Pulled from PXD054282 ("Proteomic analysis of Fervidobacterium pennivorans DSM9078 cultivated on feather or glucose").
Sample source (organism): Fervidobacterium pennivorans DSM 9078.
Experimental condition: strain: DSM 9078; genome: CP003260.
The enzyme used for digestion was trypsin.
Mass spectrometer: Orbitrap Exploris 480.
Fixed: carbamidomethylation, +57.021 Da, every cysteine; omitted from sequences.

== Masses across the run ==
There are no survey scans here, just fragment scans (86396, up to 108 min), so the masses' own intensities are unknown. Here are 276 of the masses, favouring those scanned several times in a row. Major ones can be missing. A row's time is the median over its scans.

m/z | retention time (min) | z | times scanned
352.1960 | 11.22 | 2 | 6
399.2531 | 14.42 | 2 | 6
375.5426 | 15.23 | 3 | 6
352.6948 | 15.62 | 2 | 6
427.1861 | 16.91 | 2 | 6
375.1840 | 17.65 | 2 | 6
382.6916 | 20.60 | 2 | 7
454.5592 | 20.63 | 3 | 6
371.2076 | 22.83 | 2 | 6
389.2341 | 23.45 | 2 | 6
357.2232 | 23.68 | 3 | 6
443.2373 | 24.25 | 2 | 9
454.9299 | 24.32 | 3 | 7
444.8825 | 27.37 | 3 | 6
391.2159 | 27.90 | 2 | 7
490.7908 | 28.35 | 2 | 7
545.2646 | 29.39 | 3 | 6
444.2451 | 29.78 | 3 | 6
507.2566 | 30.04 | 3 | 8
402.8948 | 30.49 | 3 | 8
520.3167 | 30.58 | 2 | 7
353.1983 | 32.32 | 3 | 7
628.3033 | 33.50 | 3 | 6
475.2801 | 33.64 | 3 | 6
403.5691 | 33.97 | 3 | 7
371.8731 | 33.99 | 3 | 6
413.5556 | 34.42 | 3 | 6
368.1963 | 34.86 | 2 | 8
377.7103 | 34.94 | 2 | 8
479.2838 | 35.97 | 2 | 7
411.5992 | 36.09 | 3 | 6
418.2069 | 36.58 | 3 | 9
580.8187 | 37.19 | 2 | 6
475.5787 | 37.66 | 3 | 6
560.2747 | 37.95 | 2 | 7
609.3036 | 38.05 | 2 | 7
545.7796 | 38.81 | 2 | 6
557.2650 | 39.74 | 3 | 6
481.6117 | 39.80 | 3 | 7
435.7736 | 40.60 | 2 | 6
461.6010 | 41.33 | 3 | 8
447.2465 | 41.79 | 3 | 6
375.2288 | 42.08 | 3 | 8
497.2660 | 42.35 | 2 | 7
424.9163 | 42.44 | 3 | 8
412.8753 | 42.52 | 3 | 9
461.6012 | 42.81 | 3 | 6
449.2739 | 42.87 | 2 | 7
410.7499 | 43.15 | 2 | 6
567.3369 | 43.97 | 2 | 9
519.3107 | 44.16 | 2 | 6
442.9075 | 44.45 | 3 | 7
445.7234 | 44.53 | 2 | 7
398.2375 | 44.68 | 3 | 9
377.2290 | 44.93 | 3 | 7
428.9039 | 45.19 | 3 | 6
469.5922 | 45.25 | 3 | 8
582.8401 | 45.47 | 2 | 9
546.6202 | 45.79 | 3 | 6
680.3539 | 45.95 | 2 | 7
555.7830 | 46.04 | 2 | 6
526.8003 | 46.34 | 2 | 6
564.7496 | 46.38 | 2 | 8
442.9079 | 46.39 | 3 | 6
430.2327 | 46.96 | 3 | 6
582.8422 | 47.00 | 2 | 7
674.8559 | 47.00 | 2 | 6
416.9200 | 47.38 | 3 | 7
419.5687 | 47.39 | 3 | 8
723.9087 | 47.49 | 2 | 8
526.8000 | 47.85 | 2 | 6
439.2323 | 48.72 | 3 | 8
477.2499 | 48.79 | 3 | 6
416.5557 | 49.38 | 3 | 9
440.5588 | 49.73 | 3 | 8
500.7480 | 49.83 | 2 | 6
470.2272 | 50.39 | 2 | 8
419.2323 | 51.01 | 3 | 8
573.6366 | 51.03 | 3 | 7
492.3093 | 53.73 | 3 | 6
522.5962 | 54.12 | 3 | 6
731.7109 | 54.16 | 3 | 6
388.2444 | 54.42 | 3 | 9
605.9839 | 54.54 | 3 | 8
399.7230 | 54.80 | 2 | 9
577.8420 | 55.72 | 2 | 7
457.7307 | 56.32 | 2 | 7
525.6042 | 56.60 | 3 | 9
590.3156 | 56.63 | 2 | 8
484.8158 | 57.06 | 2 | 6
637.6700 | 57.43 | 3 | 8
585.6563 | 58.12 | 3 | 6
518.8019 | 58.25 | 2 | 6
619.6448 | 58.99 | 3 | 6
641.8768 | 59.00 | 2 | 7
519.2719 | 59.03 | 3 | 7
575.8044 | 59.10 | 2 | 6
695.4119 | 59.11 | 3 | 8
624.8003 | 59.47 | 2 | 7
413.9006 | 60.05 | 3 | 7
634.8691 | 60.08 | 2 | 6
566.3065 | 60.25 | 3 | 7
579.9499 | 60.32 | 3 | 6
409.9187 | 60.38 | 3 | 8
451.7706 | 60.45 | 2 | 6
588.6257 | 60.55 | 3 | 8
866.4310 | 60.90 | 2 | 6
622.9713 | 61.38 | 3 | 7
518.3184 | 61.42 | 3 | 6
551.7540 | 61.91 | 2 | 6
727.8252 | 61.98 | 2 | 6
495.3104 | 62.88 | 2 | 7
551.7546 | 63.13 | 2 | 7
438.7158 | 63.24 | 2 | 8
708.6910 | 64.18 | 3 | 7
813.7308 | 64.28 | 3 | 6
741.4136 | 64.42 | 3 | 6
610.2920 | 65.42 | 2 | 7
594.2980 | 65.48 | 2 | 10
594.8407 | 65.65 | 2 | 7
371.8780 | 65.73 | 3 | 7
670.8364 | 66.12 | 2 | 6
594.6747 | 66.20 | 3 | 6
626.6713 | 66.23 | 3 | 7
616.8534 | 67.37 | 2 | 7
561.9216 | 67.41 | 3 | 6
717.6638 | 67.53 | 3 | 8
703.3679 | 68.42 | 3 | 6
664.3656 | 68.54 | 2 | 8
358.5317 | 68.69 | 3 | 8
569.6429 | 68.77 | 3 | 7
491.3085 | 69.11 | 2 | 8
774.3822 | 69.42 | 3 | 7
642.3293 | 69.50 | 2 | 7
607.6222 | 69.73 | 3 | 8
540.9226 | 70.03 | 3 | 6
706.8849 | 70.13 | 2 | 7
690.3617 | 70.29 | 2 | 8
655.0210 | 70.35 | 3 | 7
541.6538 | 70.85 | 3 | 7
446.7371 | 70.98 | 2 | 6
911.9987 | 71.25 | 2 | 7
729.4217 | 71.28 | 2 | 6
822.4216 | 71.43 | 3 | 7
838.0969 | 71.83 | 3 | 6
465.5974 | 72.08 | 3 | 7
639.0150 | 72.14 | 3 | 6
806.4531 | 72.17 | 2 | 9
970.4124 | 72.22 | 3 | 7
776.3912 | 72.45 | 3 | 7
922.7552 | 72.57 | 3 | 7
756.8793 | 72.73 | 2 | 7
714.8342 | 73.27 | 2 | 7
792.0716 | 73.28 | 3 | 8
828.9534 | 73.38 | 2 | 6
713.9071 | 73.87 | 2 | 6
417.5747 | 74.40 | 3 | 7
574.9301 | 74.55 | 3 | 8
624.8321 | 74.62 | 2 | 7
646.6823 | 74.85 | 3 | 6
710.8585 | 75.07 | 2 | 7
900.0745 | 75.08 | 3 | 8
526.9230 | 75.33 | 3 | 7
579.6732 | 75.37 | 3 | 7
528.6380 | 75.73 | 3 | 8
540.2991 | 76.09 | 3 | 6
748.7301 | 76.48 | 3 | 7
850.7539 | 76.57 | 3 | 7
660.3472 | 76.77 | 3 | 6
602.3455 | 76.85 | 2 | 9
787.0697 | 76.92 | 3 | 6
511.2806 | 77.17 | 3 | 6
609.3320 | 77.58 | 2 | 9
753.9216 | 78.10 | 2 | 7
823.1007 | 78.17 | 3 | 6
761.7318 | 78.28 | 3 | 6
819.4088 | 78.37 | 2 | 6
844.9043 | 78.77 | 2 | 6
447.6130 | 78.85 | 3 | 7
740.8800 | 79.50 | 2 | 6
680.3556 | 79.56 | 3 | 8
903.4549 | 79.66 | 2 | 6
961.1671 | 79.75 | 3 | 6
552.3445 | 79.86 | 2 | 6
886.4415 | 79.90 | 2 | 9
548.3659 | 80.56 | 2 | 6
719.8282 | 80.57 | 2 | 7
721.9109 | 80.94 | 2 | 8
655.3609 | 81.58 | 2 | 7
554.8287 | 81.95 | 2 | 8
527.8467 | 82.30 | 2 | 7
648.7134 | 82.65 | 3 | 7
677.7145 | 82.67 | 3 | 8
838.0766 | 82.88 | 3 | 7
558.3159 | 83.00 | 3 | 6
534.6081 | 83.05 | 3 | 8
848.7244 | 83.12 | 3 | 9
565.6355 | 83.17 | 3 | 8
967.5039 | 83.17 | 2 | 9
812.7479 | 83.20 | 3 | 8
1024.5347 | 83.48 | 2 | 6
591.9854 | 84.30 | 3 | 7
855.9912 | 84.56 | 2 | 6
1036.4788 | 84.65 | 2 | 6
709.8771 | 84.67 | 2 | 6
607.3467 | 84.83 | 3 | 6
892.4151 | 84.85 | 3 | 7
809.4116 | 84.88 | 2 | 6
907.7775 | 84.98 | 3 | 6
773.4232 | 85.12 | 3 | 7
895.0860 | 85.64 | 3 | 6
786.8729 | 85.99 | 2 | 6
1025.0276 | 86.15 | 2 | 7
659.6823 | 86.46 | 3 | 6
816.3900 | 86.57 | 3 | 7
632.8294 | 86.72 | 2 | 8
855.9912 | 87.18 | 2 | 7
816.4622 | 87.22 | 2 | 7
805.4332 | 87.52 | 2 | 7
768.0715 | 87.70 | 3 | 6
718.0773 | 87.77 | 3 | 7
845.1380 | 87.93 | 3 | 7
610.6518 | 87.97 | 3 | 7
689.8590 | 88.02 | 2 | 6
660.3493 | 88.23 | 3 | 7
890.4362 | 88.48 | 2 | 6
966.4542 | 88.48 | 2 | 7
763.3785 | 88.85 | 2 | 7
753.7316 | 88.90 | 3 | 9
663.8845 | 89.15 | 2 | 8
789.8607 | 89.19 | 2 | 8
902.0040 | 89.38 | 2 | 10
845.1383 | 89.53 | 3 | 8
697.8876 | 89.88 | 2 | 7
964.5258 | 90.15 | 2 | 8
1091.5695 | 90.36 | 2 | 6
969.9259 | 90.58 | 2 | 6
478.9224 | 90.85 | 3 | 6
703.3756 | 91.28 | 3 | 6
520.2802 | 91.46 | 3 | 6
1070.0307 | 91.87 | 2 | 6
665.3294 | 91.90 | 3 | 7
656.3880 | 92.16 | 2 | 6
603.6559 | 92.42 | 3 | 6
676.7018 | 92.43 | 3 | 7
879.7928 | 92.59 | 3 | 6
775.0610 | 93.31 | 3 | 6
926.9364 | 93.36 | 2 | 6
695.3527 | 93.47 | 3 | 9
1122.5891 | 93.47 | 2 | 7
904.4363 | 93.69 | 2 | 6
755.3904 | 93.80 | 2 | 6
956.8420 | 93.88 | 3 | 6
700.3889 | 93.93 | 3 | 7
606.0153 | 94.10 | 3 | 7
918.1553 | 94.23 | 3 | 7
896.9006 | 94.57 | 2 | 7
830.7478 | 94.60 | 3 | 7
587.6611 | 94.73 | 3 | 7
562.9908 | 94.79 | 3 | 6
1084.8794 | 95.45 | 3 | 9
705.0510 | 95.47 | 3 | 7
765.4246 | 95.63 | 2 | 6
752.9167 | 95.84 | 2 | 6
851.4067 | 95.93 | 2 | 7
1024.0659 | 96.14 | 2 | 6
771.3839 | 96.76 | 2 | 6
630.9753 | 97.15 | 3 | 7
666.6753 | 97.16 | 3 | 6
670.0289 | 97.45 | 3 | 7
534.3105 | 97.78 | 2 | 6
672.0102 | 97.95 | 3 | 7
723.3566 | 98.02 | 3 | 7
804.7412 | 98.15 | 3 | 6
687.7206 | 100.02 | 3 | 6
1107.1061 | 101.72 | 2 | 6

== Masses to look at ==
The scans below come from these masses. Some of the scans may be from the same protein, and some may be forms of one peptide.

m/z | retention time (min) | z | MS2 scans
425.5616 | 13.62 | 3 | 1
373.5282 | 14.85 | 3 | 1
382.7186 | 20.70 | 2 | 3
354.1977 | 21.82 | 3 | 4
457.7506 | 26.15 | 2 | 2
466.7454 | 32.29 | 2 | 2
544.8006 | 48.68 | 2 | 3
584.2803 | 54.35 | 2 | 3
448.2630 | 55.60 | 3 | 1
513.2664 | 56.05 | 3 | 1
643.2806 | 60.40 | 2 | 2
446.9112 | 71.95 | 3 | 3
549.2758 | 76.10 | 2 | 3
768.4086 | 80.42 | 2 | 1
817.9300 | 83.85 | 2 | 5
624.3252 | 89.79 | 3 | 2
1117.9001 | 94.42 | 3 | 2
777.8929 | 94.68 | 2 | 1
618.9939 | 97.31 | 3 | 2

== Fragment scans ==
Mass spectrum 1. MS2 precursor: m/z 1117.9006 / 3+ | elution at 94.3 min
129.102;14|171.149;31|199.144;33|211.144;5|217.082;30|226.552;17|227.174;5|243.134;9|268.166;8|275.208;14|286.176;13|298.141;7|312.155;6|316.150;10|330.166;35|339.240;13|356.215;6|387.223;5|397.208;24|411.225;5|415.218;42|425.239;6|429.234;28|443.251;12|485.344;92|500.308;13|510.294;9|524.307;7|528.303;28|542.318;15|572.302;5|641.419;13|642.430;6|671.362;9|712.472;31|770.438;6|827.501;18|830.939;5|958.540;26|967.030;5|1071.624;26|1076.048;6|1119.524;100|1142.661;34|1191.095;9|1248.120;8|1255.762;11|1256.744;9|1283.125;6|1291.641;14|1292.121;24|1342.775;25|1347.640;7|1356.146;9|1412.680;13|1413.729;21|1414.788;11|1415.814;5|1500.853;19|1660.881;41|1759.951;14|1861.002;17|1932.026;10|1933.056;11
Call: VVSEILESNGSSSMATVCSASLALMDAGVPIKK [0.99]
From: Polyribonucleotide nucleotidyltransferase (pnp, H9U9Z9)
Matched peaks: y1-H2O (129.102); a2 (171.149); b2 (199.144); int. PI (211.144); int. SE (217.082); int. IL (227.174); int. EI (243.134); b3-H2O (268.166); y2 (275.208); b3 (286.176); int. VSE-H2O (298.141); int. SEI-H2O (312.155); int. VSE (316.150); int. SEI (330.166); int. PIK (339.240); a4 (387.223); b4-H2O (397.208); b4 (415.218); int. VSEI (429.234); int. SEIL (443.251); y4 (485.344); a5 (500.308); b5-H2O (510.294); b5 (528.303); y7 (712.472); b7 (770.438); y8 (827.501); y16++ (830.939); y9 (958.540); y10 (1071.624); y11 (1142.661); y24++ (1191.095); y25++ (1248.120); y12 (1255.762); y26-NH3++ (1283.125); y26++ (1291.641); y13 (1342.775); y27-NH3++ (1347.640); y27++ (1356.146); y28++ (1412.680); y15 (1500.853); y16 (1660.881); y17 (1759.951); y18 (1861.002); y19 (1932.026)

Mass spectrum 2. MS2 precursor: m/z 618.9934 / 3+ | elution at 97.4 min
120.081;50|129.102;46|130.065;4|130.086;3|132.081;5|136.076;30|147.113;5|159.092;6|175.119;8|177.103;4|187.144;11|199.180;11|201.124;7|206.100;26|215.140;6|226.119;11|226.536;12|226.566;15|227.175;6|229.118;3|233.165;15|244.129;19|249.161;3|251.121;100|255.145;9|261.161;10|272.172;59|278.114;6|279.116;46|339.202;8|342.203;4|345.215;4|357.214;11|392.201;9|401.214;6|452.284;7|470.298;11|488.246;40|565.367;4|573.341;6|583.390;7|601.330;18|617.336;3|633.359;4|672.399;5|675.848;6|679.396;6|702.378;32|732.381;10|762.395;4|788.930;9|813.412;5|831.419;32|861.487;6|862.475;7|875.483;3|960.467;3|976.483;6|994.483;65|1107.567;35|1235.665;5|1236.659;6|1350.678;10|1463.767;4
Call: MFILDKLYETISEPR [0.99]
From: Polyribonucleotide nucleotidyltransferase (pnp, H9U9Z9)
Matched peaks: immonium F (120.081); immonium Y (136.076); y1 (175.119); int. TI-CO (187.144); int. IL-CO (199.180); int. IS (201.124); int. TI (215.140); int. IL (227.175); int. LD (229.118); int. FI-CO (233.165); int. DK (244.129); a2 (251.121); y2-NH3 (255.145); int. FI (261.161); y2 (272.172); b2 (279.116); int. ILD (342.203); int. LDK (357.214); b3 (392.201); y3 (401.214); int. ILDK (470.298); y4 (488.246); y5 (601.330); y11++ (675.848); y6 (702.378); y13++ (788.930); y7-H2O (813.412); y7 (831.419); b7 (861.487); y8 (994.483); y9 (1107.567); y10 (1235.665); y10 iso1 (1236.659); y11 (1350.678); y12 (1463.767)

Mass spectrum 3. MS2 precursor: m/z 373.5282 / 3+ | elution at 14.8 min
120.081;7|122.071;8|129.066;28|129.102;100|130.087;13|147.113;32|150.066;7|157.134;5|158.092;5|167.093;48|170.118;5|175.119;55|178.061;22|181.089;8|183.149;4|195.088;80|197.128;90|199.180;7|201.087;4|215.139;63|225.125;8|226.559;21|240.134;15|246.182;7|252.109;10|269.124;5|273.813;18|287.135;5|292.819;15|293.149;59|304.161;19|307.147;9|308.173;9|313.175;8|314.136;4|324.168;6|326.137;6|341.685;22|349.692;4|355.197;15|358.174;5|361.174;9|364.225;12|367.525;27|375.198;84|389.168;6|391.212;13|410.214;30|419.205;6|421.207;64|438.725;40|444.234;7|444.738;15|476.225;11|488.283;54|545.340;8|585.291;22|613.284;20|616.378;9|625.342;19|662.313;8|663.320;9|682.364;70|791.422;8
Call: EIGHGHLAER [0.99]
From: Polyribonucleotide nucleotidyltransferase (pnp, H9U9Z9)
Matched peaks: y1-NH3 (158.092); y1 (175.119); a2 (215.139); b2-H2O (225.125); int. GHG (252.109); y7+++ (273.813); y2-NH3 (287.135); y8+++ (292.819); y2 (304.161); b6-H2O++ (307.147); int. IGH (308.173); y5++ (313.175); y6++ (341.685); y3-NH3 (358.174); p-H2O+++ (367.525); y3 (375.198); int. GHGH (389.168); y7++ (410.214); b4-H2O (419.205); y8++ (438.725); b5-H2O (476.225); y4 (488.283); b6-H2O (613.284); y5 (625.342); y6 (682.364)

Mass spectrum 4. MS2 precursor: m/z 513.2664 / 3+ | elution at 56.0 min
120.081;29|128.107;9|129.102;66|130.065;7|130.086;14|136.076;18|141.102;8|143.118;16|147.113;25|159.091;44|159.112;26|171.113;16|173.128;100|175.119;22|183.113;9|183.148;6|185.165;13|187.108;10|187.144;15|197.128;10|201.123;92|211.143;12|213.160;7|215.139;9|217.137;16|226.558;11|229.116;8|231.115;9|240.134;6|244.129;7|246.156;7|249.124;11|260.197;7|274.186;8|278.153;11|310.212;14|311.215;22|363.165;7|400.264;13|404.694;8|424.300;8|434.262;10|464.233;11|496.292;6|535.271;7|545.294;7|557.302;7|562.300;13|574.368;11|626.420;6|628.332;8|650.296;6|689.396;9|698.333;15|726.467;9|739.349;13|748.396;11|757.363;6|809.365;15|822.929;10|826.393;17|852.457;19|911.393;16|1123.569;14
Call: DISVGDVYDGKITR [0.90]
From: Polyribonucleotide nucleotidyltransferase (pnp, H9U9Z9)
Matched peaks: immonium Y (136.076); y1 (175.119); a2 (201.123); b2 (229.116); int. SVG (244.129); y10++ (562.300); y5 (574.368); y6 (689.396); y7 (852.457); y10 (1123.569)
Looks chimeric with: SIQYAWMK/2 at m/z 513.76, with y1 (147.113); y2 (278.153); y3 (464.233); y4 (535.271); y5 (698.333); y6 (826.393)

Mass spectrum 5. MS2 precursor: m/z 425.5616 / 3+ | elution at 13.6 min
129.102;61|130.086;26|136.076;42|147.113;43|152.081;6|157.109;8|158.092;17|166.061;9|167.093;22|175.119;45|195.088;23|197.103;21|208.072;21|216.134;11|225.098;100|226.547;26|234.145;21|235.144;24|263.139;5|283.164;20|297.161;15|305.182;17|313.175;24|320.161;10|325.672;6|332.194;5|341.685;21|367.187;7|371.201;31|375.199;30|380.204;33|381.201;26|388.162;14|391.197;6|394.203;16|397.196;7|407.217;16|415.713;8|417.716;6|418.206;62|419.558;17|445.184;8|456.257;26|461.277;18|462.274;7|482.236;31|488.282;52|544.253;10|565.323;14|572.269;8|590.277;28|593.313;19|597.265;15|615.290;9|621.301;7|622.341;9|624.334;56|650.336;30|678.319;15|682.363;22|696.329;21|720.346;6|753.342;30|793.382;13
Compared with scan 3, the neutral mass is about 156.10 Da heavier. Recurring here: that scan's y1, y3, y4, y5++, y6 and y6++.
Call: REIGHGHLAER [0.99]
From: Polyribonucleotide nucleotidyltransferase (pnp, H9U9Z9)
Matched peaks: y1-H2O (157.109); y1-NH3 (158.092); y1 (175.119); b5++ (297.161); y5++ (313.175); b6++ (325.672); y6++ (341.685); y3 (375.199); b7++ (394.203); p-H2O+++ (419.558); b4 (456.257); y4 (488.282); a5 (565.323); b5 (593.313); a6 (622.341); b6 (650.336); y6 (682.363)
Looks chimeric with: SHYGVASK/2 at m/z 424.72, with y1 (147.113); b2 (225.098); y2 (234.145); y3 (305.182); b3 (388.162); b4 (445.184); b5 (544.253); b6 (615.290); y6 (624.334)

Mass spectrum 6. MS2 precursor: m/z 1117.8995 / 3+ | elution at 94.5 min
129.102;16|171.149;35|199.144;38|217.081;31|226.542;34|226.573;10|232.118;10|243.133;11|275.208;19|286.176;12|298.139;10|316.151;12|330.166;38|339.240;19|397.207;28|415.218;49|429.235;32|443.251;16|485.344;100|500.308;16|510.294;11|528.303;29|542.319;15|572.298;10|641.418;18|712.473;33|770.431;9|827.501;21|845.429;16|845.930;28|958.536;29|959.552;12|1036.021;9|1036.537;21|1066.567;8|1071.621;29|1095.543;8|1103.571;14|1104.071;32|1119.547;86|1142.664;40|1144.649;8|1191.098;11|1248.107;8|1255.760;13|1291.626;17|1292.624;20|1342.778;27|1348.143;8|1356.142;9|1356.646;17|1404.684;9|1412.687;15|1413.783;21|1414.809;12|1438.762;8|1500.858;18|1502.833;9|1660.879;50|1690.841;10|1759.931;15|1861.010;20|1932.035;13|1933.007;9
Same precursor as scan 1 and at about the same time. The peaks in common include that scan's y17, y18, y19, y24++, y25++, y26++, y27++ and y28++.
Call: VVSEILESNGSSSMATVCSASLALMDAGVPIKK [0.99]
From: Polyribonucleotide nucleotidyltransferase (pnp, H9U9Z9)
Matched peaks: y1-H2O (129.102); a2 (171.149); b2 (199.144); int. SE (217.081); int. EI (243.133); y2 (275.208); b3 (286.176); int. VSE-H2O (298.139); int. VSE (316.151); int. SEI (330.166); int. PIK (339.240); b4-H2O (397.207); b4 (415.218); int. VSEI (429.235); int. SEIL (443.251); y4 (485.344); a5 (500.308); b5-H2O (510.294); b5 (528.303); y7 (712.473); b7 (770.431); y8 (827.501); y9 (958.536); y21-H2O++ (1066.567); y10 (1071.621); y11 (1142.664); y24++ (1191.098); y25++ (1248.107); y12 (1255.760); y26++ (1291.626); y13 (1342.778); y27++ (1356.142); y27++ iso1 (1356.646); y28++ (1412.687); y15 (1500.858); y16 (1660.879); y17 (1759.931); y18 (1861.010); y19 (1932.035)

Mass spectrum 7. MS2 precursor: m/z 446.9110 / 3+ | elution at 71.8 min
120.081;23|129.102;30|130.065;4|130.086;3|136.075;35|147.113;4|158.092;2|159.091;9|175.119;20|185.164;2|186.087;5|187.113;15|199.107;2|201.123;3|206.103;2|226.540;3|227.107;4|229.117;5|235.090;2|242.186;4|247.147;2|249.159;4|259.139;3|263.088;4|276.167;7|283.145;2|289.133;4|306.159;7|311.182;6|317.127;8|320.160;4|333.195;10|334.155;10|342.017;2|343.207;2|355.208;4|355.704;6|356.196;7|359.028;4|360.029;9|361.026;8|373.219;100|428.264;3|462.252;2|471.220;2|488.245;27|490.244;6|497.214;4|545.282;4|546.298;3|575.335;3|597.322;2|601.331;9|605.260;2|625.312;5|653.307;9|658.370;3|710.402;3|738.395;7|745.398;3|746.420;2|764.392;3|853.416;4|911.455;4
Call: IKWFYIDPTR [0.99]
From: Polyribonucleotide nucleotidyltransferase (pnp, H9U9Z9)
Matched peaks: immonium F (120.081); immonium Y (136.075); y1-NH3 (158.092); immonium W (159.091); y1 (175.119); y3++ (187.113); int. PT (199.107); int. ID-CO (201.123); int. ID (229.117); b2 (242.186); y2-NH3 (259.139); y2 (276.167); int. WF-CO (306.159); int. WF (334.155); y3-H2O (355.208); y3-NH3 (356.196); y3 (373.219); b3 (428.264); int. KWF (462.252); y4-NH3 (471.220); y4 (488.245); int. WFY (497.214); b4 (575.335); y5 (601.331); int. KWFY (625.312); a5 (710.402); b5 (738.395); y6 (764.392); y7 (911.455)

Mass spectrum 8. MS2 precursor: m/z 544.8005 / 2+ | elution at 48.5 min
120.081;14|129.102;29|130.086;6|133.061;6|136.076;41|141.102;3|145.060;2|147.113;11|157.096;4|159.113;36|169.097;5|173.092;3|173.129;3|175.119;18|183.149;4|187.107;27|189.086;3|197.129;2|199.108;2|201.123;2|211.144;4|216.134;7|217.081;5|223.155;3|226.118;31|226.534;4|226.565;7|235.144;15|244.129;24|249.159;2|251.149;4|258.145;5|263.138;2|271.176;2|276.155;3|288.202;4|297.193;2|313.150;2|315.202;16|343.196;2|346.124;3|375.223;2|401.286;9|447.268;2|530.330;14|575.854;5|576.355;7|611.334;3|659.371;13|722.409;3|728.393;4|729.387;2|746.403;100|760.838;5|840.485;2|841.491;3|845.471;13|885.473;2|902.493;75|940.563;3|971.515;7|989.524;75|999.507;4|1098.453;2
Call: VSGVSEELLR [0.99]
From: Polyribonucleotide nucleotidyltransferase (pnp, H9U9Z9)
Matched peaks: int. GV-CO (129.102); int. SG (145.060); int. GV (157.096); a2 (159.113); b2-H2O (169.097); y1 (175.119); b2 (187.107); int. SE-CO (189.086); a3 (216.134); int. SE (217.081); b3-H2O (226.118); b3 (244.129); y2-NH3 (271.176); y2 (288.202); a4 (315.202); b4 (343.196); int. SEE (346.124); y3 (401.286); y4 (530.330); y5 (659.371); y6-H2O (728.393); y6 (746.403); y7 (845.471); y8-NH3 (885.473); y8 (902.493); y9-H2O (971.515); y9 (989.524)

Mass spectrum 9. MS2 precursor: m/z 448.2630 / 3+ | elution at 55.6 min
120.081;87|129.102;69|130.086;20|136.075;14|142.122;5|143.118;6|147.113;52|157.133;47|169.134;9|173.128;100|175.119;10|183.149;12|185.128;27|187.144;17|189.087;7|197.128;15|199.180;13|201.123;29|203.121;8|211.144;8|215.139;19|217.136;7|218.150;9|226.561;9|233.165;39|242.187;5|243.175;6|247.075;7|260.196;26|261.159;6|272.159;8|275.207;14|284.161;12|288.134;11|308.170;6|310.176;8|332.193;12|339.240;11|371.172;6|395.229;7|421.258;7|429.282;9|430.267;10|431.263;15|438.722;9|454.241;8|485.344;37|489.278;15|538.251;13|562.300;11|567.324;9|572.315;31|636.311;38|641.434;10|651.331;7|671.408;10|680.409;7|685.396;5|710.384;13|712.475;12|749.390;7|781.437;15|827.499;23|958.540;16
Against scan 6, the neutral mass is about 2008.91 Da lighter. The peaks in common include that scan's y2, y4, y7, y8 and y9.
Call: SLALMDAGVPIKK [0.99]
From: Polyribonucleotide nucleotidyltransferase (pnp, H9U9Z9)
Matched peaks: y1-H2O (129.102); y1-NH3 (130.086); y1 (147.113); a2 (173.128); b2 (201.123); y4++ (243.175); b3 (272.159); y2 (275.207); int. PIK (339.240); y4 (485.344); y6 (641.434); y7 (712.475); y8 (827.499); y9 (958.540)

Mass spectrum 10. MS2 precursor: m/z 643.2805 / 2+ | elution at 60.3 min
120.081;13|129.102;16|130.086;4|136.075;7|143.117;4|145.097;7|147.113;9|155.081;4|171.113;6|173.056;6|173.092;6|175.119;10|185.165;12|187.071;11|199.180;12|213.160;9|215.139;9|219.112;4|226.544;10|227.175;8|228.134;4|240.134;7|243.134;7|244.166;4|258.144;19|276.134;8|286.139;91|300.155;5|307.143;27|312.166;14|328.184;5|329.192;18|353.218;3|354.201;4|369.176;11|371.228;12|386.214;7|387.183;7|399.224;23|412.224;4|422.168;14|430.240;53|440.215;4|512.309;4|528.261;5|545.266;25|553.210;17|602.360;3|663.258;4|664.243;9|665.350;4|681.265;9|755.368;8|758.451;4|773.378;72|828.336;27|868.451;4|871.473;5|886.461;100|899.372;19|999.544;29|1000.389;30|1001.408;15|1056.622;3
Call: DGITAFQMDCK [0.99]
From: Polyribonucleotide nucleotidyltransferase (pnp, H9U9Z9)
Matched peaks: immonium F (120.081); y1-H2O (129.102); y1-NH3 (130.086); y1 (147.113); b2 (173.056); a3 (258.144); b3 (286.139); y2 (307.143); b4-H2O (369.176); b4 (387.183); y3 (422.168); b5-H2O (440.215); y4 (553.210); y5-H2O (663.258); y5-NH3 (664.243); y5 (681.265); y6 (828.336); y7 (899.372)

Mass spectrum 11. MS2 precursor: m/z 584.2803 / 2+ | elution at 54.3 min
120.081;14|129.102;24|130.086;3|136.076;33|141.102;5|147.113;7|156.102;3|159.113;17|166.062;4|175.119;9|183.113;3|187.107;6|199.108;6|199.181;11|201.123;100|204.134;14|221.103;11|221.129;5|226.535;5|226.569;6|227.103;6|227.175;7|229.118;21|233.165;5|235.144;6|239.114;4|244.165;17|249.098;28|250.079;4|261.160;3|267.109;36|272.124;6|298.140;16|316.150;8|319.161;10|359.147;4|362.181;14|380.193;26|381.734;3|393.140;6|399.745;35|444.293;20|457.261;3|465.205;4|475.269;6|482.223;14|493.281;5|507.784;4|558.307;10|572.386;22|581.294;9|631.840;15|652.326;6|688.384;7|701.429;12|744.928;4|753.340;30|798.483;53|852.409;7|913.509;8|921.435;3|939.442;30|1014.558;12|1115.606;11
Against scan 4, this peptide measures about 370.23 Da lighter. Shared peaks include that scan's b2. Moved by the same mass: that scan's y5 to 204.134 (y2 here), y6 to 319.161 (y3 here), y7 to 482.223 (y4 here), y10 to 753.340 (y7 here).
Call: DISVGDVYDGK [0.99]
From: Polyribonucleotide nucleotidyltransferase (pnp, H9U9Z9)
Matched peaks: y1-H2O (129.102); y1-NH3 (130.086); immonium Y (136.076); y1 (147.113); y2-NH3 (187.107); a2 (201.123); y2 (204.134); b2 (229.118); int. VGD (272.124); b3-H2O (298.140); b3 (316.150); y3 (319.161); y4 (482.223); y5 (581.294); y7 (753.340); y8 (852.409); y9-H2O (921.435); y9 (939.442)

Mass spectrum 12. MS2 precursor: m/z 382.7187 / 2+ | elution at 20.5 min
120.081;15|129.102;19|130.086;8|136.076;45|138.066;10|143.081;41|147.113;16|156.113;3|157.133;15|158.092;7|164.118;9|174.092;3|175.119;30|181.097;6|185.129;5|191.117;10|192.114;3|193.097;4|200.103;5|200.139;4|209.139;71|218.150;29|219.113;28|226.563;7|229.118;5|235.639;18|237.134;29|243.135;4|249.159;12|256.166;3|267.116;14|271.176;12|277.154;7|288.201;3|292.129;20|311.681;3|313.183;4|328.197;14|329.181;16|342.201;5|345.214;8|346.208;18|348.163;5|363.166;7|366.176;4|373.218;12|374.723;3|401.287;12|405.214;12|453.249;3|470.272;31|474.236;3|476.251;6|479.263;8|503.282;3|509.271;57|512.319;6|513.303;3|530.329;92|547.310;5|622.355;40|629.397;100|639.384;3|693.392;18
Call: AALYQAK [0.99]
From: Polyribonucleotide nucleotidyltransferase (pnp, H9U9Z9)
Matched peaks: y1-H2O (129.102); y1-NH3 (130.086); immonium Y (136.076); b2 (143.081); y1 (147.113); y2-H2O (200.139); y2 (218.150); b3 (256.166); y5++ (311.681); y3-H2O (328.197); y3-NH3 (329.181); y3 (346.208); int. YQA (363.166); int. LYQ (405.214); int. ALYQ (476.251); y4 (509.271); y5 (622.355); y6 (693.392)

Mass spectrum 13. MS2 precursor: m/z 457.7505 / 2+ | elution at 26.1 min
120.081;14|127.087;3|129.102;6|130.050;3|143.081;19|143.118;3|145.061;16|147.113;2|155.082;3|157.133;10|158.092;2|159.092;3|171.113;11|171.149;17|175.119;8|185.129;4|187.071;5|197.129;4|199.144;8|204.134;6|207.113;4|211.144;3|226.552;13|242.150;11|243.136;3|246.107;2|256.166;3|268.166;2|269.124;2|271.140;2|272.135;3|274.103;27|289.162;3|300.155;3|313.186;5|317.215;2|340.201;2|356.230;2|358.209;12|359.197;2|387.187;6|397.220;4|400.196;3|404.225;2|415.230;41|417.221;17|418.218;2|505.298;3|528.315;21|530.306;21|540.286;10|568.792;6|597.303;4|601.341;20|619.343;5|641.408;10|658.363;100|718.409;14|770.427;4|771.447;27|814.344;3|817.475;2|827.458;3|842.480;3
Call: SGELIGPGGK [0.99]
From: Polyribonucleotide nucleotidyltransferase (pnp, H9U9Z9)
Matched peaks: y1-H2O (129.102); b2 (145.061); y1 (147.113); y2 (204.134); a3 (246.107); int. IGP (268.166); int. GPGG (269.124); b3 (274.103); int. GEL (300.155); y4 (358.209); b4 (387.187); y5 (415.230); y6 (528.315); y9 (827.458)
Looks chimeric with: AALGAIQNR/2 at m/z 457.26, with b2 (143.081); y1 (175.119); b3 (256.166); y2 (289.162); b4 (313.186); y3 (417.221); y4 (530.306); y5 (601.341); y6 (658.363); y7 (771.447); y8 (842.480)

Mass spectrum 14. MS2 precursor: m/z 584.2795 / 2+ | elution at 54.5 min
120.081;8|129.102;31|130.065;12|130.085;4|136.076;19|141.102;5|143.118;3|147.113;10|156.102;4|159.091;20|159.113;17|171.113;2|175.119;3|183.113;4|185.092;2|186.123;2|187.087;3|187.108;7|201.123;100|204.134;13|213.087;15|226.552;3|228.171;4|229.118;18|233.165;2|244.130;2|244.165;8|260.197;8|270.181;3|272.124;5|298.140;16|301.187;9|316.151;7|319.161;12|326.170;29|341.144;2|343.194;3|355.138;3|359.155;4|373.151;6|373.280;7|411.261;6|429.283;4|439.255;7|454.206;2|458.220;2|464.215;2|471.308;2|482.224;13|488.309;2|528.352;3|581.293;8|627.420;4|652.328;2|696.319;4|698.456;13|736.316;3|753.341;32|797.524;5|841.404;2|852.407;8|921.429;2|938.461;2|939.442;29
Same precursor as scan 11 and at about the same time. Recurring here: that scan's y1, y2, y3, y4, y5, y7, y8 and y9.
Call: DISVGDVYDGK [0.99]
From: Polyribonucleotide nucleotidyltransferase (pnp, H9U9Z9)
Matched peaks: y1-H2O (129.102); y1-NH3 (130.085); immonium Y (136.076); y1 (147.113); y2-H2O (186.123); y2-NH3 (187.108); a2 (201.123); y2 (204.134); b2 (229.118); int. SVG (244.130); int. VGD (272.124); b3-H2O (298.140); b3 (316.151); y3 (319.161); int. SVGD (359.155); y4-H2O (464.215); y4 (482.224); y5 (581.293); y6 (696.319); y7-NH3 (736.316); y7 (753.341); y8 (852.407); y9-H2O (921.429); y9 (939.442)

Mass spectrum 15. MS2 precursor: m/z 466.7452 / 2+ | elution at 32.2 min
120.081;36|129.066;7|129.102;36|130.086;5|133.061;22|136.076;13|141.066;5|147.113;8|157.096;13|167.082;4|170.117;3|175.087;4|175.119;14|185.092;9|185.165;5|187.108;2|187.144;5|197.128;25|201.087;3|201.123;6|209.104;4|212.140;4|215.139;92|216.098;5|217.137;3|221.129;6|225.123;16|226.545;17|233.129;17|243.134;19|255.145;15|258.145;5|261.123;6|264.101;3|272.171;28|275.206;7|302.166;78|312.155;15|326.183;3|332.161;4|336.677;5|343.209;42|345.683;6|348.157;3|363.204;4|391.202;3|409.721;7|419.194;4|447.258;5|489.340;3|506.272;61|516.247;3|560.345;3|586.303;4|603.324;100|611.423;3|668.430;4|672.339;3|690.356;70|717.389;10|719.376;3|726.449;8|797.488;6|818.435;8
Call: ELSPYAPR [0.99]
From: Polyribonucleotide nucleotidyltransferase (pnp, H9U9Z9)
Matched peaks: immonium Y (136.076); int. SP-CO (157.096); int. SP-H2O (167.082); y1 (175.119); int. SP (185.092); int. LS (201.123); a2 (215.139); b2-H2O (225.123); int. PY-CO (233.129); b2 (243.134); y2-NH3 (255.145); int. PY (261.123); y2 (272.171); y5++ (302.166); b3-H2O (312.155); y3-NH3 (326.183); int. PYA (332.161); y6-H2O++ (336.677); y3 (343.209); y6++ (345.683); int. SPY (348.157); int. SPYA (419.194); y4 (506.272); y5-NH3 (586.303); y5 (603.324); y6-H2O (672.339); y6 (690.356)

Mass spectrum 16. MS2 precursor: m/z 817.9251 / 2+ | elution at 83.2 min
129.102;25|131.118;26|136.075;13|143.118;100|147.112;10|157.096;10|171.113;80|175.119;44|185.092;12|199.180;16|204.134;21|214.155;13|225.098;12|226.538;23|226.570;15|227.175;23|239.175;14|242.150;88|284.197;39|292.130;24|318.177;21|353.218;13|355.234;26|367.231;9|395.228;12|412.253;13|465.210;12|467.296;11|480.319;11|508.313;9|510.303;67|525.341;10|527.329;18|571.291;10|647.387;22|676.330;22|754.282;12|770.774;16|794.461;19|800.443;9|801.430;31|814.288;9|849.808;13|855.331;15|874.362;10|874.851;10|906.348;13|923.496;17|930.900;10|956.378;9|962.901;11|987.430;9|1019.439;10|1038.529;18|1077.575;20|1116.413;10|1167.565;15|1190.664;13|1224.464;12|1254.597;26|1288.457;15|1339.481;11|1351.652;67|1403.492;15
Call: AVIPSEDEFPYVIR [0.99]
From: Polyribonucleotide nucleotidyltransferase (pnp, H9U9Z9)
Matched peaks: immonium Y (136.075); a2 (143.118); b2 (171.113); y1 (175.119); b3 (284.197); y5 (647.387); y11++ (676.330); y6 (794.461); y7 (923.496); y8 (1038.529); y9 (1167.565); y10 (1254.597); y11 (1351.652)
Looks chimeric with: GILQLLLASHDGDCTTCEM[+15.9949]NGK/3 at m/z 817.04, with y1 (147.112); y2 (204.134); y3 (318.177); b4 (412.253); y4 (465.210); b5 (525.341); y6 (754.282); y7 (855.331); y8 (956.378); y9 (1116.413); y11 (1288.457); y12 (1403.492)

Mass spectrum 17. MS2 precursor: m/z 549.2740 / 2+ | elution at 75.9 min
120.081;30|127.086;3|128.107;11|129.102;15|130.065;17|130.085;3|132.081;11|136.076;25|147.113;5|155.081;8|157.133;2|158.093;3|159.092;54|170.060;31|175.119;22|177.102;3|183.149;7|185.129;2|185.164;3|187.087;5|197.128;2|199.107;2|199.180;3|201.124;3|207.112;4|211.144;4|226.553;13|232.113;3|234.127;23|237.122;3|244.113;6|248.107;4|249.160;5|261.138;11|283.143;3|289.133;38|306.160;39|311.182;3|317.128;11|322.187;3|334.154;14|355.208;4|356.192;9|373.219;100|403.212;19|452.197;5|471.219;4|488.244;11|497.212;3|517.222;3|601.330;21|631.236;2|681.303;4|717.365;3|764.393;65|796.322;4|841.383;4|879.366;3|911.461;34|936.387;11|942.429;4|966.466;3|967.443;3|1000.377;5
Compared with scan 7, the neutral mass is about 241.18 Da lighter. Recurring here: scan 7's y1, y3, y4, y5, y6 and y7. Moved by the same mass: that scan's b4 to 334.154 (b2 here), b5 to 497.212 (b3 here).
Call: WFYIDPTR [0.99]
From: Polyribonucleotide nucleotidyltransferase (pnp, H9U9Z9)
Matched peaks: immonium F (120.081); immonium Y (136.076); y1-NH3 (158.093); immonium W (159.092); y1 (175.119); int. PT (199.107); a2 (306.160); b2 (334.154); y3-H2O (355.208); y3-NH3 (356.192); y3 (373.219); y4-NH3 (471.219); y4 (488.244); b3 (497.212); y5 (601.330); y6 (764.393); y7 (911.461)

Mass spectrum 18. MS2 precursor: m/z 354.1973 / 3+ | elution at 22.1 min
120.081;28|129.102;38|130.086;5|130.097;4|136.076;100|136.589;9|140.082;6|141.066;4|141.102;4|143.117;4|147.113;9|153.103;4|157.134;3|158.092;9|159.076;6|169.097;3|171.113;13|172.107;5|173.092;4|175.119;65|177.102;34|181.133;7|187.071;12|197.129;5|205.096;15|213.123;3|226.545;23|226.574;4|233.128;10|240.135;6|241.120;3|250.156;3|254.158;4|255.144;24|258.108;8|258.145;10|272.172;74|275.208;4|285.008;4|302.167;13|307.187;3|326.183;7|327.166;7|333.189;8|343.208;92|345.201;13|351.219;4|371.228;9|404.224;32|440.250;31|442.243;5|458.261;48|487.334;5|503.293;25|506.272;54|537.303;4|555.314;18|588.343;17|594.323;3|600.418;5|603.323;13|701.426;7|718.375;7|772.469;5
Relative to scan 15, the neutral mass is about 128.09 Da heavier. Shared peaks include that scan's y1, y2, y3, y4, y5 and y5++. Shifted by that mass: that scan's b2 to 371.228 (b3 here).
Call: KELSPYAPR [0.99]
From: Polyribonucleotide nucleotidyltransferase (pnp, H9U9Z9)
Matched peaks: immonium Y (136.076); y2++ (136.589); int. AP-CO (141.102); y1-NH3 (158.092); int. AP (169.097); y3++ (172.107); y1 (175.119); b2-H2O (240.135); b2-NH3 (241.120); y2-NH3 (255.144); b2 (258.145); y2 (272.172); y5++ (302.167); y3-NH3 (326.183); y3 (343.208); b3 (371.228); b4-H2O (440.250); b4 (458.261); y4 (506.272); b5-H2O (537.303); b5 (555.314); y5 (603.323); b6 (718.375)

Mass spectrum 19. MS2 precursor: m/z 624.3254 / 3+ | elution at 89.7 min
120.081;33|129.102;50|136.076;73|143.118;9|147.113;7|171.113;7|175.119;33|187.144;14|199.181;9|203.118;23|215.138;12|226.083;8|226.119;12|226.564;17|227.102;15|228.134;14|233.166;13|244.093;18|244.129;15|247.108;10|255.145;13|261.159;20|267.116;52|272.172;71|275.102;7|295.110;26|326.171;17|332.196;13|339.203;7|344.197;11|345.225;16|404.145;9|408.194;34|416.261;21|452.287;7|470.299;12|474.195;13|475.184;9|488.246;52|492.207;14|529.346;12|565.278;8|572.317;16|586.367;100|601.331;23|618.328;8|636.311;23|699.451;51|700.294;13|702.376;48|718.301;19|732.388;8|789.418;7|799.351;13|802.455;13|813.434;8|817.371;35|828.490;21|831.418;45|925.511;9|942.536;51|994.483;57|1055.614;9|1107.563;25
Compared with scan 2, the neutral mass is about 16.00 Da heavier. Recurring here: scan 2's y1, y2, y4, y5, y6, y7, y8 and y9. Shifted by that mass: that scan's b2 to 295.110, b3 to 408.194.
Call: M[+15.9949]FILDKLYETISEPR [0.99]
From: Polyribonucleotide nucleotidyltransferase (pnp, H9U9Z9)
Matched peaks: immonium F (120.081); immonium Y (136.076); y1 (175.119); int. TI-CO (187.144); int. TI (215.138); int. EP (227.102); int. FI-CO (233.166); int. DK (244.129); y2-NH3 (255.145); int. FI (261.159); a2 (267.116); y2 (272.172); b2 (295.110); b3-CH4SO (344.197); b3 (408.194); int. ILDK (470.299); y4 (488.246); y5 (601.331); y10++ (618.328); b5 (636.311); y6 (702.376); y12++ (732.388); y7 (831.418); y8 (994.483); y9 (1107.563)

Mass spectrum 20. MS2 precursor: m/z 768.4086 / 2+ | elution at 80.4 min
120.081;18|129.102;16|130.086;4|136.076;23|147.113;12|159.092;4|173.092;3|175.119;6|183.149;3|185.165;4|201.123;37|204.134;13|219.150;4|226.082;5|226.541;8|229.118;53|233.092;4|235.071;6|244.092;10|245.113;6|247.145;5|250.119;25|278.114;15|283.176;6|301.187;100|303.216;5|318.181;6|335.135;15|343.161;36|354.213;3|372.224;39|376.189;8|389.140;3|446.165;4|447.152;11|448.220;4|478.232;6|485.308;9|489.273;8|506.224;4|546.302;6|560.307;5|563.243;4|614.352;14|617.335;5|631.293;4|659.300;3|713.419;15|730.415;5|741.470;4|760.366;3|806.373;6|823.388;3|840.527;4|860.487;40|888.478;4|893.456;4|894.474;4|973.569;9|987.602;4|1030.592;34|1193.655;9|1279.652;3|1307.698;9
Call: VENYGIFVEIAPGK [0.99]
From: Polyribonucleotide nucleotidyltransferase (pnp, H9U9Z9)
Matched peaks: immonium F (120.081); y1-H2O (129.102); y1-NH3 (130.086); immonium Y (136.076); y1 (147.113); a2 (201.123); y2 (204.134); int. FV-CO (219.150); int. EN-H2O (226.082); b2 (229.118); int. EN (244.092); int. FV (247.145); int. NY-CO (250.119); int. NY (278.114); y3-H2O (283.176); y3 (301.187); int. GIF (318.181); int. NYG (335.135); b3 (343.161); y4-H2O (354.213); y4 (372.224); int. FVE (376.189); int. NYGI (448.220); a4 (478.232); y5 (485.308); int. IFVE (489.273); b4 (506.224); b5 (563.243); y6 (614.352); b6-NH3 (659.300); y7 (713.419); b7-NH3 (806.373); y8 (860.487); y9 (973.569); y10 (1030.592); y11 (1193.655); y12 (1307.698)

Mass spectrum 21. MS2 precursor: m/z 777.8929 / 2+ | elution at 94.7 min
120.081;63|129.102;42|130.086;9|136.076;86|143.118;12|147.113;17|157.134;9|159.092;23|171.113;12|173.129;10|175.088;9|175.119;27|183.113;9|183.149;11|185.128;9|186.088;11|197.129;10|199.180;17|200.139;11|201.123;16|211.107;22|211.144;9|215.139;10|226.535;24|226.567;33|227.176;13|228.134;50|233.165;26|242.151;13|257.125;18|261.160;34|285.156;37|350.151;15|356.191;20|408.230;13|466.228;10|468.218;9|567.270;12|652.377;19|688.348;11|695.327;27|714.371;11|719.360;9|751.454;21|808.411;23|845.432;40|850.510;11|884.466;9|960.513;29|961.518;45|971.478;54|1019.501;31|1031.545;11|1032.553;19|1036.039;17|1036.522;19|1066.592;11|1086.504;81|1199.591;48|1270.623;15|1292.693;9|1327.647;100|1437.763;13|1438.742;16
Call: VQGAIDYIQNMFR [0.99]
From: Polyribonucleotide nucleotidyltransferase (pnp, H9U9Z9)
Matched peaks: immonium F (120.081); immonium Y (136.076); int. AI-CO (157.134); y1 (175.119); int. AI (185.128); int. QG (186.088); a2 (200.139); b2-NH3 (211.107); b2 (228.134); int. IQ (242.151); int. QGA (257.125); b3 (285.156); b4 (356.191); y4 (567.270); y5 (695.327); y6 (808.411); y7 (971.478); y8 (1086.504); y9 (1199.591); y10 (1270.623); y11 (1327.647)

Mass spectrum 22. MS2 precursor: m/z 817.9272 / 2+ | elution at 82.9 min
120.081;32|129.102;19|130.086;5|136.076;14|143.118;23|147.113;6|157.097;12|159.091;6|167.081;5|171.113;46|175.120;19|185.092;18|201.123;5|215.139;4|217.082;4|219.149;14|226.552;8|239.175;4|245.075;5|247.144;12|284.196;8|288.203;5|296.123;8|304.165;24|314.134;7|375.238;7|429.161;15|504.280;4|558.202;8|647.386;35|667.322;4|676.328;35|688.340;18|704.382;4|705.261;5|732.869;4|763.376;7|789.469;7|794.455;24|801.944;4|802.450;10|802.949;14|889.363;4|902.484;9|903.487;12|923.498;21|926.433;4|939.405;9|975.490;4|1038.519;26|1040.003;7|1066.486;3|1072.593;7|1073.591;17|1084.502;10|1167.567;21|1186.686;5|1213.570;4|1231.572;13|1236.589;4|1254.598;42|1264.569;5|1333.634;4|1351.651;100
Same precursor as scan 16 and at about the same time. The peaks in common include scan 16's y5, y6, y7, y8, y9, y10, y11 and y11++.
Call: AVIPSEDEFPYVIR [0.99]
From: Polyribonucleotide nucleotidyltransferase (pnp, H9U9Z9)
Matched peaks: immonium F (120.081); immonium Y (136.076); a2 (143.118); int. PS-CO (157.097); int. PS-H2O (167.081); b2 (171.113); y1 (175.120); int. PS (185.092); int. SE (217.082); int. ED (245.075); b3 (284.196); y2 (288.203); int. PSE-H2O (296.123); int. PSE (314.134); int. PSED (429.161); int. PSEDE (558.202); y5 (647.386); y11-H2O++ (667.322); y11++ (676.328); y12++ (732.869); y6 (794.455); y7 (923.498); y8 (1038.519); y9 (1167.567); y10-H2O (1236.589); y10 (1254.598); y11-H2O (1333.634); y11 (1351.651)

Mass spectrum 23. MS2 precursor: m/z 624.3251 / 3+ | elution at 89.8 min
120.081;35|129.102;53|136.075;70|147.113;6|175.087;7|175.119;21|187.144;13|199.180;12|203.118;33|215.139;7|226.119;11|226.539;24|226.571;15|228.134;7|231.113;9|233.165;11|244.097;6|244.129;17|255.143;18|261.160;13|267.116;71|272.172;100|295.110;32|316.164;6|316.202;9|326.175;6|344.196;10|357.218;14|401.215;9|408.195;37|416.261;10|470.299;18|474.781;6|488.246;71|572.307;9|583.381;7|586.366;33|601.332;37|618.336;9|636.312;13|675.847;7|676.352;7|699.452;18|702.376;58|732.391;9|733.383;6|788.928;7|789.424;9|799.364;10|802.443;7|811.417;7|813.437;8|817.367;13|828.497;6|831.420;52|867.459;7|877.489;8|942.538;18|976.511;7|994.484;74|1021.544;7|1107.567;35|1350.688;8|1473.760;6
The same precursor as scan 19 and at about the same time. The peaks in common include scan 19's y4, y5, y6, y7, y8, y9, y10++ and y12++.
Call: M[+15.9949]FILDKLYETISEPR [0.99]
From: Polyribonucleotide nucleotidyltransferase (pnp, H9U9Z9)
Matched peaks: immonium F (120.081); immonium Y (136.075); y1 (175.119); int. TI-CO (187.144); int. TI (215.139); b2-CH4SO (231.113); int. FI-CO (233.165); int. DK (244.129); y2-NH3 (255.143); int. FI (261.160); a2 (267.116); y2 (272.172); b2 (295.110); b3-CH4SO (344.196); y3 (401.215); b3 (408.195); int. ILDK (470.299); y4 (488.246); b5-CH4SO (572.307); y5 (601.332); y10++ (618.336); b5 (636.312); y11++ (675.847); y11++ iso1 (676.352); y6 (702.376); y12++ (732.391); y13++ (788.928); y13++ iso1 (789.424); y7 (831.420); b7 (877.489); y8 (994.484); y9 (1107.567); y11 (1350.688)

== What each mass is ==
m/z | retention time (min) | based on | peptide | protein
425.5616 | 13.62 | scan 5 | REIGHGHLAER | pnp
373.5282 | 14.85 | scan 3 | EIGHGHLAER | pnp
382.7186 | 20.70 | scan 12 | AALYQAK | pnp
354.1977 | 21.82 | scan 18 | KELSPYAPR | pnp
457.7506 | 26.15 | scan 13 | SGELIGPGGK | pnp
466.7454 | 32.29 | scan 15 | ELSPYAPR | pnp
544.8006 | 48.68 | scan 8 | VSGVSEELLR | pnp
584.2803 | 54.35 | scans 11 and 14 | DISVGDVYDGK | pnp
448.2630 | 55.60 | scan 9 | SLALMDAGVPIKK | pnp
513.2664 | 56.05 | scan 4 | DISVGDVYDGKITR | pnp
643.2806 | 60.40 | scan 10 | DGITAFQMDCK | pnp
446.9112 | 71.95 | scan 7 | IKWFYIDPTR | pnp
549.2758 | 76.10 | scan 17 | WFYIDPTR | pnp
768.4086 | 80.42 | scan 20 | VENYGIFVEIAPGK | pnp
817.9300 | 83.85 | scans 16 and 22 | AVIPSEDEFPYVIR | pnp
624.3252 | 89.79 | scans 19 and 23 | M[+15.9949]FILDKLYETISEPR | pnp
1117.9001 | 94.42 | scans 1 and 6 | VVSEILESNGSSSMATVCSASLALMDAGVPIKK | pnp
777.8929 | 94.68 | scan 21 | VQGAIDYIQNMFR | pnp
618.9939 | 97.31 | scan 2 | MFILDKLYETISEPR | pnp

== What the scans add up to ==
- Scans 1, 2, 3, 4, 5, 6, 7, 8, 9, 10, 11, 12, 13, 14, 15, 16, 17, 18, 19, 20, 21, 22 and 23: 18 peptides of Polyribonucleotide nucleotidyltransferase (pnp, H9U9Z9). These scans cover residues 404-414, 418-464, 505-532, 536-579 and 611-651 of its 694 residues.